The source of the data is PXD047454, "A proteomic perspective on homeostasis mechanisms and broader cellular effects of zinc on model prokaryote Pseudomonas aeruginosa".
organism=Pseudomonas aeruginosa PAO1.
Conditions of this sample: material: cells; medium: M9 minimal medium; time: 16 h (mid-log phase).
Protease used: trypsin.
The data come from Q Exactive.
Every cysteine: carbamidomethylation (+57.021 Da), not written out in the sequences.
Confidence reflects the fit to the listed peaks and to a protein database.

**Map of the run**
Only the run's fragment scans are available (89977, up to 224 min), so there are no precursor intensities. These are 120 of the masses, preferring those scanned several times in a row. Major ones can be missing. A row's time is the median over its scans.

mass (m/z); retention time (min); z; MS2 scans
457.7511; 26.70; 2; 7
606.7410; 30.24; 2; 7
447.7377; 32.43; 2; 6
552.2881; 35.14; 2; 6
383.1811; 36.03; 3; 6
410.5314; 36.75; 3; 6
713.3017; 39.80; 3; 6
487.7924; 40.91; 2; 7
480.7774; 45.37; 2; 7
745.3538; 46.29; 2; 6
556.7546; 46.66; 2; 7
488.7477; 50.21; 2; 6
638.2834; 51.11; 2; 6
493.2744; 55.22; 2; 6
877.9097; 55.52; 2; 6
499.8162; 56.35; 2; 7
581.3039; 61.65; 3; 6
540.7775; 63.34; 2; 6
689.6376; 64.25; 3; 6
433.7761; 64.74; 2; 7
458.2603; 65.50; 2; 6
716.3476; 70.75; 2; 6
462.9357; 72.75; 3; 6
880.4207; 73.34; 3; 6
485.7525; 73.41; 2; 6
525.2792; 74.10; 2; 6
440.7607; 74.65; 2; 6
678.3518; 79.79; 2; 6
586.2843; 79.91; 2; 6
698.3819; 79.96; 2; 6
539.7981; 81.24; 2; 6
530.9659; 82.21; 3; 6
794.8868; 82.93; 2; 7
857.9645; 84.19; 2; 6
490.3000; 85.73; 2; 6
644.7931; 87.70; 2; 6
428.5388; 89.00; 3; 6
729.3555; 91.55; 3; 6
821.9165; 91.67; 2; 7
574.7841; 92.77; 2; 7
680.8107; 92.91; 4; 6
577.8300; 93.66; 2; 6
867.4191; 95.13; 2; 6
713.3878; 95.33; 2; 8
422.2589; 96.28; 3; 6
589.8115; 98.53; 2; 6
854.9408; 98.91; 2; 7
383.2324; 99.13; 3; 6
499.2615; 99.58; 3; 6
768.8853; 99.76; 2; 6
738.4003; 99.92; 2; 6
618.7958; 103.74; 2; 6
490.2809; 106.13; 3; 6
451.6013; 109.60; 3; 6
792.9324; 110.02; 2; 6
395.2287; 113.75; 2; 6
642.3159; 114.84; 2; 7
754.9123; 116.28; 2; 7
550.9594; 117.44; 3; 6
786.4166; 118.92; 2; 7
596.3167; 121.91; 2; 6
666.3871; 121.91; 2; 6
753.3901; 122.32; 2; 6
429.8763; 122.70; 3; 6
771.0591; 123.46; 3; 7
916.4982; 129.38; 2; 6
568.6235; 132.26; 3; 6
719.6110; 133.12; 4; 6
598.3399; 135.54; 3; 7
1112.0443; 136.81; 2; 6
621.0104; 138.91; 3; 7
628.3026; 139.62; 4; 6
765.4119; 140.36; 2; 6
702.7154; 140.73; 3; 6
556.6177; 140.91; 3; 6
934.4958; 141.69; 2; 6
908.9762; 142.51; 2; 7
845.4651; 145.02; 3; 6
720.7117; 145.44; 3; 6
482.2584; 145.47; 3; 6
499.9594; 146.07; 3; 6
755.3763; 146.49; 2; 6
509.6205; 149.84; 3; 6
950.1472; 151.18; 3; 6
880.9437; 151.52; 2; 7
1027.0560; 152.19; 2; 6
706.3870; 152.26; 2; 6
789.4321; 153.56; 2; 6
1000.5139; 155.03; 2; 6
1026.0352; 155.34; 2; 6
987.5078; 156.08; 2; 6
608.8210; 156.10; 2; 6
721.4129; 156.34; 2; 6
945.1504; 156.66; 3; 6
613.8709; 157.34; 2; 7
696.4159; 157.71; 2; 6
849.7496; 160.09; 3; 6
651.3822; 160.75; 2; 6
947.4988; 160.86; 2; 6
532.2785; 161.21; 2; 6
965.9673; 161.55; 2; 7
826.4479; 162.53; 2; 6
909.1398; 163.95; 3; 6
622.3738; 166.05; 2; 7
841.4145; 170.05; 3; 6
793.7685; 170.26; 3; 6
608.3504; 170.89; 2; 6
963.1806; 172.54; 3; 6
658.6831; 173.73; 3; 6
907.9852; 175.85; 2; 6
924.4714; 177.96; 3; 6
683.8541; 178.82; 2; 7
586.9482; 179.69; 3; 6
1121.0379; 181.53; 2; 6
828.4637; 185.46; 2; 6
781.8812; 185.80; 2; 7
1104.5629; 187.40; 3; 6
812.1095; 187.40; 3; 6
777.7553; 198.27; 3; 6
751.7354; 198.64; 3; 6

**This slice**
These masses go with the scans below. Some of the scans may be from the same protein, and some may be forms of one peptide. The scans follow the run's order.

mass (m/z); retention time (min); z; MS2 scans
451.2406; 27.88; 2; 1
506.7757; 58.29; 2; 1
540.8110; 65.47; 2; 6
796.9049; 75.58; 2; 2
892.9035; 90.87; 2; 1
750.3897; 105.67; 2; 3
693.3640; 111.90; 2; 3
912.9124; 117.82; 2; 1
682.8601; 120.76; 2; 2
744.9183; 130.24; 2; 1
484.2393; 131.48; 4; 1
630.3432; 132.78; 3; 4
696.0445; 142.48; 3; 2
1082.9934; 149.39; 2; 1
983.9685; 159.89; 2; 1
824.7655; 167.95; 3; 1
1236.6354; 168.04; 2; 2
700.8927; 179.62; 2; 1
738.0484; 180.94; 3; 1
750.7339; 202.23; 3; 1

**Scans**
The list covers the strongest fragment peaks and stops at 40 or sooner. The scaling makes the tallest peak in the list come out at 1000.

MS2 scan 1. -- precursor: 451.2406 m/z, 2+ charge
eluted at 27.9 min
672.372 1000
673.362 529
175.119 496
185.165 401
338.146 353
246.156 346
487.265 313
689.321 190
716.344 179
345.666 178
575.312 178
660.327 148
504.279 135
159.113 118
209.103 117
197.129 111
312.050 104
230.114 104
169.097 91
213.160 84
Likeliest peptide: TQPAESLR (prob. 0.99)
Annotated peaks: 672.372 = y6, 175.119 = y1, 575.312 = y5, 504.279 = y4, 230.114 = b2

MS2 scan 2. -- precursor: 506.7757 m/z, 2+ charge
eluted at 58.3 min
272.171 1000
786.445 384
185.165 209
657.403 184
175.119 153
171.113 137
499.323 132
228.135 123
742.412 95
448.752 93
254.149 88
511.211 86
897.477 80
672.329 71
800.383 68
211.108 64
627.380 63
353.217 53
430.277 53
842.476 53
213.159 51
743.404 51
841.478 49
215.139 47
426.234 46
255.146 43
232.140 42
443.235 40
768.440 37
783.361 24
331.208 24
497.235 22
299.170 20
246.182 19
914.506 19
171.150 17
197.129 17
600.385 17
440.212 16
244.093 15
Likeliest peptide: LVQGLDDPR (prob. 0.98)
Annotated peaks: 272.171 = y2, 185.165 = a2, 175.119 = y1, 171.113 = int(GL), 672.329 = y6, 800.383 = y7, 213.159 = b2, 255.146 = y2-NH3, 783.361 = y7-NH3, 299.170 = int(QGL)
Further peaks fit a co-eluting peptide: VQEGGLVVGR/2 at m/z 507.29, with 228.135 = b2, 232.140 = y2, 331.208 = y3, 430.277 = y4, 600.385 = y6, 657.403 = y7, 786.445 = y8, 914.506 = y9

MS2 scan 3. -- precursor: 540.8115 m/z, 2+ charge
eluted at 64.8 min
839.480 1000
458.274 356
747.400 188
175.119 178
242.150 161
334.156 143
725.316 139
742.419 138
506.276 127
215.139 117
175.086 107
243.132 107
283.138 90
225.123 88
Likeliest peptide: LQPGQVPSVR (prob. 0.90)
Annotated peaks: 839.480 = y8, 458.274 = y4, 175.119 = y1, 242.150 = b2, 742.419 = y7, 506.276 = b5-H2O, 283.138 = int(QPG), 225.123 = b2-NH3

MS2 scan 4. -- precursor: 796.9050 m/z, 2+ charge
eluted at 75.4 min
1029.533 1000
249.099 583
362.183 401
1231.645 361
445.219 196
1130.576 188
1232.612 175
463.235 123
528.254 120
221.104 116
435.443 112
Likeliest peptide: [Gln->pyro-Glu]-QHLTTPTQEGQTLR (prob. 0.90)
Annotated peaks: 1029.533 = y9, 249.099 = b2, 362.183 = b3, 1231.645 = y11, 445.219 = b4-H2O, 1130.576 = y10, 463.235 = b4, 221.104 = a2

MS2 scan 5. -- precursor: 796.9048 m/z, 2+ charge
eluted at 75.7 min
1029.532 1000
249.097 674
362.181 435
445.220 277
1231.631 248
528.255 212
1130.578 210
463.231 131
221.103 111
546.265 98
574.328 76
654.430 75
Same precursor as scan 4 and at about the same time. Recurring here: that scan's b2, b3, b4, y9, y10 and y11.
Likeliest peptide: [Gln->pyro-Glu]-QHLTTPTQEGQTLR (prob. 0.90)
Annotated peaks: 1029.532 = y9, 249.097 = b2, 362.181 = b3, 445.220 = b4-H2O, 1231.631 = y11, 1130.578 = y10, 463.231 = b4, 221.103 = a2, 546.265 = b5-H2O, 574.328 = y5

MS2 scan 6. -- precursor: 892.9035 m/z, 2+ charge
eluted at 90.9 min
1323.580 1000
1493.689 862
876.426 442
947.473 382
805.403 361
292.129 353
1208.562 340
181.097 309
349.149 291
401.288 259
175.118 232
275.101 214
Likeliest peptide: YQGIDTCAATGLCAQR (prob. 0.99)
Annotated peaks: 1323.580 = y12, 1493.689 = y14, 876.426 = y8, 947.473 = y9, 805.403 = y7, 292.129 = b2, 1208.562 = y11, 349.149 = b3, 175.118 = y1, 275.101 = b2-NH3

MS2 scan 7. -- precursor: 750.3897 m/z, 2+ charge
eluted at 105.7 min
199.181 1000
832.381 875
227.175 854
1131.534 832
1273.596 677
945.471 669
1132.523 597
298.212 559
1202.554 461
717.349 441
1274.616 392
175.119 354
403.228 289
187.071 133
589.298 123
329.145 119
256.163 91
Likeliest peptide: LLAAGEIDQADIDR (prob. 0.99)
Annotated peaks: 199.181 = a2, 832.381 = y7, 227.175 = b2, 1131.534 = y10, 1273.596 = y12, 945.471 = y8, 298.212 = b3, 1202.554 = y11, 717.349 = y6, 175.119 = y1, 403.228 = y3, 187.071 = int(GE), 589.298 = y5, 329.145 = int(AAGE), 256.163 = int(LAA)

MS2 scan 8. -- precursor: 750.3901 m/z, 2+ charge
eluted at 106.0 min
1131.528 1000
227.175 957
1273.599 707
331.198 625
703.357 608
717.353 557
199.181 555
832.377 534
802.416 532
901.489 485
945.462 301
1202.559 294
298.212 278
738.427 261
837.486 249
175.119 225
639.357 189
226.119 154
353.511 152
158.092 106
Same precursor as scan 7 and at about the same time. Recurring here: scan 7's b3, y1, y6, y7, y8, y10, y11 and y12.
Likeliest peptide: LLAAGEIDQADIDR (prob. 0.99)
Annotated peaks: 1131.528 = y10, 227.175 = b2, 1273.599 = y12, 717.353 = y6, 199.181 = a2, 832.377 = y7, 945.462 = y8, 1202.559 = y11, 298.212 = b3, 175.119 = y1, 158.092 = y1-NH3

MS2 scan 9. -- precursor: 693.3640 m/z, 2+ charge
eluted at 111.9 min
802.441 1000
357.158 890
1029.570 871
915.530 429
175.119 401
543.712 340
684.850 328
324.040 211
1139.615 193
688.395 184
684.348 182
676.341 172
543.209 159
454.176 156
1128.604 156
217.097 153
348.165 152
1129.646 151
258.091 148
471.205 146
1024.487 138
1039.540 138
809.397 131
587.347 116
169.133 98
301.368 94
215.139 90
Likeliest peptide: CPVNINTGELIR (prob. 0.99)
Annotated peaks: 802.441 = y7, 357.158 = b3, 1029.570 = y9, 915.530 = y8, 175.119 = y1, 684.850 = precursor-NH3++, 688.395 = y6, 454.176 = b4-NH3, 258.091 = b2, 471.205 = b4, 587.347 = y5

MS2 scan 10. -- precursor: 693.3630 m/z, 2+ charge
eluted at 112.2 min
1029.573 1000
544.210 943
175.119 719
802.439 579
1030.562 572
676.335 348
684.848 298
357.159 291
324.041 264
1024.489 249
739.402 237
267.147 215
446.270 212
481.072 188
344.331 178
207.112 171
Same precursor as scan 9 and at about the same time. Shared peaks include that scan's b3, y1, y7 and y9.
Likeliest peptide: CPVNINTGELIR (prob. 0.90)
Annotated peaks: 1029.573 = y9, 175.119 = y1, 802.439 = y7, 684.848 = precursor-NH3++, 357.159 = b3

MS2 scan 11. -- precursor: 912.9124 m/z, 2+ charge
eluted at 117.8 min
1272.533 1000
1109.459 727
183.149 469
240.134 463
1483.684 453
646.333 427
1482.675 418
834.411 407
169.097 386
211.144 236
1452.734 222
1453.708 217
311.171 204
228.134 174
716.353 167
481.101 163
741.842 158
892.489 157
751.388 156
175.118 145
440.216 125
Likeliest peptide: GGLDPIYCDTSPCTLR (prob. 0.99)
Annotated peaks: 1272.533 = y10, 1109.459 = y9, 183.149 = int(PI-CO), 1483.684 = y12 isotope, 646.333 = y5, 1482.675 = y12, 834.411 = y7, 211.144 = int(PI), 228.134 = b3, 716.353 = b7, 741.842 = y12++, 175.118 = y1, 440.216 = b5

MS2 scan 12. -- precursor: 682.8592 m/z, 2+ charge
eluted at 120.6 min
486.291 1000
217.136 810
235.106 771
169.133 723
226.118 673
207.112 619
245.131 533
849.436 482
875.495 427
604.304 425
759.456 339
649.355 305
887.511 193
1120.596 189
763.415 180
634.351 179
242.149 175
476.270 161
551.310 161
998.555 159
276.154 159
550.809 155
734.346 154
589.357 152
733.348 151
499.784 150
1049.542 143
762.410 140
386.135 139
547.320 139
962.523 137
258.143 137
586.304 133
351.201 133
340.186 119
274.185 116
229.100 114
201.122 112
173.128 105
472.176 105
Likeliest peptide: IMASIAEYPLEK (prob. 0.99)
Annotated peaks: 486.291 = y4, 217.136 = a2, 245.131 = b2, 849.436 = y7, 649.355 = y5, 1120.596 = y10, 276.154 = y2, 1049.542 = y9, 962.523 = y8, 258.143 = y2-H2O, 340.186 = int(PLE)

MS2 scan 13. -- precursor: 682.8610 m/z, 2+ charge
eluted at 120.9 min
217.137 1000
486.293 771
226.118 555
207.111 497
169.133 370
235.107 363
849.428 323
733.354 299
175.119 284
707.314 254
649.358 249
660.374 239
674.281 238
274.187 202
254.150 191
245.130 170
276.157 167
Same precursor as scan 12 and at about the same time. Recurring here: that scan's b2, y2, y4, y5 and y7.
Likeliest peptide: IMASIAEYPLEK (prob. 0.90)
Annotated peaks: 217.137 = a2, 486.293 = y4, 849.428 = y7, 649.358 = y5, 245.130 = b2, 276.157 = y2

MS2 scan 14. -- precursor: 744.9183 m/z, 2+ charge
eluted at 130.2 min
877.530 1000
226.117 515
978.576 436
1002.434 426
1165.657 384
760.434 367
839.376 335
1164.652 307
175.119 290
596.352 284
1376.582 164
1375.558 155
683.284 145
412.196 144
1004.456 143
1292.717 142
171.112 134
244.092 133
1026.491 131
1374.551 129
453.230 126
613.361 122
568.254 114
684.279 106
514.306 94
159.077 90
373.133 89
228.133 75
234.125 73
Likeliest peptide: VPQWTPALPQPVR (prob. 0.99)
Annotated peaks: 877.530 = y8, 978.576 = y9, 1165.657 = y10 isotope, 1164.652 = y10, 175.119 = y1, 596.352 = y5, 412.196 = int(PQW), 1292.717 = y11
Further peaks fit a co-eluting peptide: IGGEEYGVDDFMR/2 at m/z 744.33, with 171.112 = b2, 228.133 = b3, 453.230 = y3, 568.254 = y4, 683.284 = y5, 839.376 = y7, 1002.434 = y8

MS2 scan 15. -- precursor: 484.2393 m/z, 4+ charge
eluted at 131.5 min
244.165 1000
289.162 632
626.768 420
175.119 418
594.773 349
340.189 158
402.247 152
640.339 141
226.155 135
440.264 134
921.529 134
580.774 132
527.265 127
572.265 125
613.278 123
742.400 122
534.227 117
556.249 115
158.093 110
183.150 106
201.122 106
Likeliest peptide: no confident match

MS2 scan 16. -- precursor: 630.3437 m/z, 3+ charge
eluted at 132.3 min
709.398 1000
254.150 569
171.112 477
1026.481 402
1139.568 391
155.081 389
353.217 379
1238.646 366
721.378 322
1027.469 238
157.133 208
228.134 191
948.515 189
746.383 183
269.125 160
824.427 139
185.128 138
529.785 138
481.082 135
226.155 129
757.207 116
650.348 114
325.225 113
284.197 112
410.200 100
Likeliest peptide: GILNPGVVLSDDPQSHLK (prob. 0.90)
Annotated peaks: 709.398 = y6, 254.150 = int(PGV), 171.112 = b2, 1026.481 = y9, 1139.568 = y10, 155.081 = int(PG), 353.217 = int(PGVV), 1238.646 = y11, 228.134 = int(LN), 746.383 = y14++, 269.125 = int(NPG), 824.427 = y7, 284.197 = b3

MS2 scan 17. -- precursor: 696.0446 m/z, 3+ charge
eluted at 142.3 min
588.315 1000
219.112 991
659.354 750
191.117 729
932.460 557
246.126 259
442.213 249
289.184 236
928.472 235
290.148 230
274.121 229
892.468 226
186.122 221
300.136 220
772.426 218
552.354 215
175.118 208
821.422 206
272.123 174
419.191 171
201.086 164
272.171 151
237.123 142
Likeliest peptide: AFAEAGKPVGLICIAPAMAAK (prob. 0.90)
Annotated peaks: 588.315 = y6, 219.112 = b2, 659.354 = y7, 191.117 = a2, 932.460 = y9, 246.126 = int(IC-CO), 289.184 = y3, 928.472 = b10, 290.148 = b3, 274.121 = int(IC), 186.122 = int(GK), 300.136 = int(PAM), 772.426 = y8, 272.123 = int(AEA), 419.191 = b4, 201.086 = int(AE)

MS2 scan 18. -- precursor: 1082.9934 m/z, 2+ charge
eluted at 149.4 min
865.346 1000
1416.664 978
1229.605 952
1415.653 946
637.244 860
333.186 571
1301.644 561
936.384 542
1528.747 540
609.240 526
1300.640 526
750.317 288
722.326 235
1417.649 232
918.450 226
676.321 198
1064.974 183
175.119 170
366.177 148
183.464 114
Likeliest peptide: [Gln->pyro-Glu]-QMGAEHIDAPVDEIVEDSAR (prob. 0.90)
Annotated peaks: 865.346 = b8, 1416.664 = y13 isotope, 1229.605 = y11, 1415.653 = y13, 637.244 = b6, 333.186 = y3, 1301.644 = y12 isotope, 936.384 = b9, 1528.747 = y14, 609.240 = a6, 1300.640 = y12, 750.317 = b7, 722.326 = a7, 918.450 = y8, 676.321 = y6, 175.119 = y1, 366.177 = int(HID)

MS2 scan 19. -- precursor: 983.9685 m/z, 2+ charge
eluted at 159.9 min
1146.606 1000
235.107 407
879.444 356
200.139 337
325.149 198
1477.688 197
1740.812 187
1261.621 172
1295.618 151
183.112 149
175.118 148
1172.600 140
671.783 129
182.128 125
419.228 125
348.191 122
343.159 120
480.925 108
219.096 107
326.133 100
Likeliest peptide: QVDFSEDPAVYNQLWR (prob. 0.90)
Annotated peaks: 1146.606 = y9, 235.107 = int(FS), 879.444 = y6, 200.139 = a2, 325.149 = b3-H2O, 1477.688 = y12, 1261.621 = y10, 175.118 = y1, 343.159 = b3, 326.133 = b3-NH3

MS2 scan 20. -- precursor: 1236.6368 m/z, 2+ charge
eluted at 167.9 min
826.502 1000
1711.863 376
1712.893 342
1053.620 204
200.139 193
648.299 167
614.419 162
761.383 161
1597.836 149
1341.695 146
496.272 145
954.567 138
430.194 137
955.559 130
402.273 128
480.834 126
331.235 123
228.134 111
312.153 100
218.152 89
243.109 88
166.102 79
Likeliest peptide: NLSDFAINGAQCQVQPDVLALAK (prob. 0.90)
Annotated peaks: 826.502 = y8, 1711.863 = y16, 1053.620 = y10, 200.139 = a2, 648.299 = b6, 614.419 = y6, 761.383 = b7, 1597.836 = y15, 1341.695 = y12, 954.567 = y9, 430.194 = b4, 402.273 = y4, 331.235 = y3, 228.134 = b2, 312.153 = int(PDV), 218.152 = y2, 243.109 = int(NGA)

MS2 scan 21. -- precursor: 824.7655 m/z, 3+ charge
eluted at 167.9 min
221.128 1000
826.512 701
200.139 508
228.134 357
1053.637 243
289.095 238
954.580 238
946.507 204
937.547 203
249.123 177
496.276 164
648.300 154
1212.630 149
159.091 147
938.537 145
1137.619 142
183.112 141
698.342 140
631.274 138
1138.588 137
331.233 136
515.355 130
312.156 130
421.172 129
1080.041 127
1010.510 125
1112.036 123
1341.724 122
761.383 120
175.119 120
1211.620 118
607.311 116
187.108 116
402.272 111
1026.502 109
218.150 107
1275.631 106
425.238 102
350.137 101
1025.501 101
The same neutral mass as scan 20, at another charge and at about the same time. Recurring here: that scan's b7, y2, y3, y4, y8, y9, y10 and y12.
Likeliest peptide: NLSDFAINGAQCQVQPDVLALAK (prob. 0.90)
Annotated peaks: 826.512 = y8, 200.139 = a2, 228.134 = b2, 1053.637 = y10, 289.095 = int(QC), 954.580 = y9, 937.547 = y9-NH3, 496.276 = int(PDVLA), 648.300 = b6, 631.274 = b6-NH3, 331.233 = y3, 515.355 = y5, 312.156 = int(PDV), 421.172 = int(SDFA), 1341.724 = y12, 761.383 = b7, 402.272 = y4, 218.150 = y2, 425.238 = int(PDVL), 350.137 = int(SDF)

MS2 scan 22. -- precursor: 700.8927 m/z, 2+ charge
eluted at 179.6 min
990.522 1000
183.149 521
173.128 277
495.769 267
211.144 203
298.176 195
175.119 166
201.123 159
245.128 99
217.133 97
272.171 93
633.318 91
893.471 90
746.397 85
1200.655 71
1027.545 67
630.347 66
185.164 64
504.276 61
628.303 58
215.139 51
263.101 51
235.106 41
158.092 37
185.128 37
Likeliest peptide: SLPIPFLETVER (prob. 0.99)
Annotated peaks: 990.522 = y8, 183.149 = int(LP-CO), 173.128 = a2, 495.769 = y8++, 211.144 = int(LP), 298.176 = b3, 175.119 = y1, 201.123 = b2, 245.128 = int(PF), 217.133 = int(PF-CO), 633.318 = y5, 893.471 = y7, 746.397 = y6, 1200.655 = y10, 504.276 = y4, 158.092 = y1-NH3

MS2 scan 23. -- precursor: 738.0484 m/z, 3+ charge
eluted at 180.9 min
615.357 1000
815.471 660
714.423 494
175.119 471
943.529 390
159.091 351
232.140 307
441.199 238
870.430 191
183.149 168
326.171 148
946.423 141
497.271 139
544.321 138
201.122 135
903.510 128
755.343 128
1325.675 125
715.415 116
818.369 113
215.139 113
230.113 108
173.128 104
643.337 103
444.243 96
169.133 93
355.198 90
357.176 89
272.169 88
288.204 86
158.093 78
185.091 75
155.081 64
Likeliest peptide: ATISAAQPLDDWQTVANAALR (prob. 0.90)
Annotated peaks: 615.357 = y6, 815.471 = y8, 714.423 = y7, 175.119 = y1, 943.529 = y9, 159.091 = Imm-W, 441.199 = int(PLDD), 326.171 = int(PLD), 497.271 = b6-H2O, 544.321 = y5, 201.122 = int(IS), 215.139 = int(TI), 230.113 = int(QT), 173.128 = int(IS-CO), 643.337 = b7, 444.243 = b5, 355.198 = b4-H2O, 288.204 = y2, 158.093 = y1-NH3, 155.081 = b2-H2O

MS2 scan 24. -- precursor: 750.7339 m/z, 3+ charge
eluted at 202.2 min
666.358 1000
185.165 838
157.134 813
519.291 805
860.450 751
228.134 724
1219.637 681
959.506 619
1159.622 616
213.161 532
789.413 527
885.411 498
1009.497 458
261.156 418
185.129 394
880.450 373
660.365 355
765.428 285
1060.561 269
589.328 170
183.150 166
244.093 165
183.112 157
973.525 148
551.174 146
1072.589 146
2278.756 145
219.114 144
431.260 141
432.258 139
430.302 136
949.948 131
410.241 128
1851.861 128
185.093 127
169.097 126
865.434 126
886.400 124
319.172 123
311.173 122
Likeliest peptide: LVTTPAYMLAQSIAEAASGINK picked at isotope +1 (prob. 0.90)
Annotated peaks: 185.165 = a2, 860.450 = y9, 959.506 = y19-H2O++, 213.161 = b2, 789.413 = y8, 261.156 = y2, 660.365 = y7, 1060.561 = y11, 589.328 = y6, 973.525 = y10, 431.260 = y4

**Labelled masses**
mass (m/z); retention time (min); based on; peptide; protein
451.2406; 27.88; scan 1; TQPAESLR; Lipoprotein-releasing ABC transporter permease subunit (Q9HZL8)
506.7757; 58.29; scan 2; LVQGLDDPR; D-lactate dehydrogenase (cytochrome) (Q9HV36)
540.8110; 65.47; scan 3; LQPGQVPSVR; Lipoprotein-releasing ABC transporter permease subunit (Q9HZL8)
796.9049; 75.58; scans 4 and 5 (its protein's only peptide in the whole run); [Gln->pyro-Glu]-QHLTTPTQEGQTLR; PA4853 (rests on one peptide)
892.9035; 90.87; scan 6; YQGIDTCAATGLCAQR; D-lactate dehydrogenase (cytochrome) (Q9HV36)
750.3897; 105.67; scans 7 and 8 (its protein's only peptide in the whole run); LLAAGEIDQADIDR; bglX (rests on one peptide)
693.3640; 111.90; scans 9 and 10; CPVNINTGELIR; D-lactate dehydrogenase (cytochrome) (Q9HV36)
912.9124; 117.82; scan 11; GGLDPIYCDTSPCTLR; D-lactate dehydrogenase (cytochrome) (Q9HV36)
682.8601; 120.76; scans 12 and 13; IMASIAEYPLEK; D-lactate dehydrogenase (cytochrome) (Q9HV36)
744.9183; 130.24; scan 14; VPQWTPALPQPVR; D-lactate dehydrogenase (cytochrome) (Q9HV36)
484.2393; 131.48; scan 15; no label; -
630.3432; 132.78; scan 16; GILNPGVVLSDDPQSHLK; D-lactate dehydrogenase (cytochrome) (Q9HV36)
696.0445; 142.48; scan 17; AFAEAGKPVGLICIAPAMAAK; Glyoxalase (Q9HTU9)
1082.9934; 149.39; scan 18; [Gln->pyro-Glu]-QMGAEHIDAPVDEIVEDSAR; Glyoxalase (Q9HTU9)
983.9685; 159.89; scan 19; QVDFSEDPAVYNQLWR; D-lactate dehydrogenase (cytochrome) (Q9HV36)
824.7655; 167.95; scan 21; NLSDFAINGAQCQVQPDVLALAK; Glyoxalase (Q9HTU9)
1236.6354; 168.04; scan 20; NLSDFAINGAQCQVQPDVLALAK; Glyoxalase (Q9HTU9)
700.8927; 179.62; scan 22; SLPIPFLETVER; D-lactate dehydrogenase (cytochrome) (Q9HV36)
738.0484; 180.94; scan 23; ATISAAQPLDDWQTVANAALR; Lipoprotein-releasing ABC transporter permease subunit (Q9HZL8)
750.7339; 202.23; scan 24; LVTTPAYMLAQSIAEAASGINK picked at isotope +1; Glyoxalase (Q9HTU9)

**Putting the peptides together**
- Scans 1, 3 and 23: 3 peptides of Lipoprotein-releasing ABC transporter permease subunit (PA2986, Q9HZL8). These scans cover residues 85-105, 235-244 and 424-431 of its 433 residues.
- Scans 2, 6, 9, 10, 11, 12, 13, 14, 16, 19 and 22: 9 peptides of D-lactate dehydrogenase (cytochrome) (PA4772, Q9HV36). These scans cover residues 2-13, 347-374, 508-525, 588-615, 676-688 and 782-806 of its 938 residues.
- Scans 17, 18, 20, 21 and 24: 4 peptides of Glyoxalase (PA5245, Q9HTU9). These scans cover residues 101-144, 166-185 and 187-208 of its 222 residues.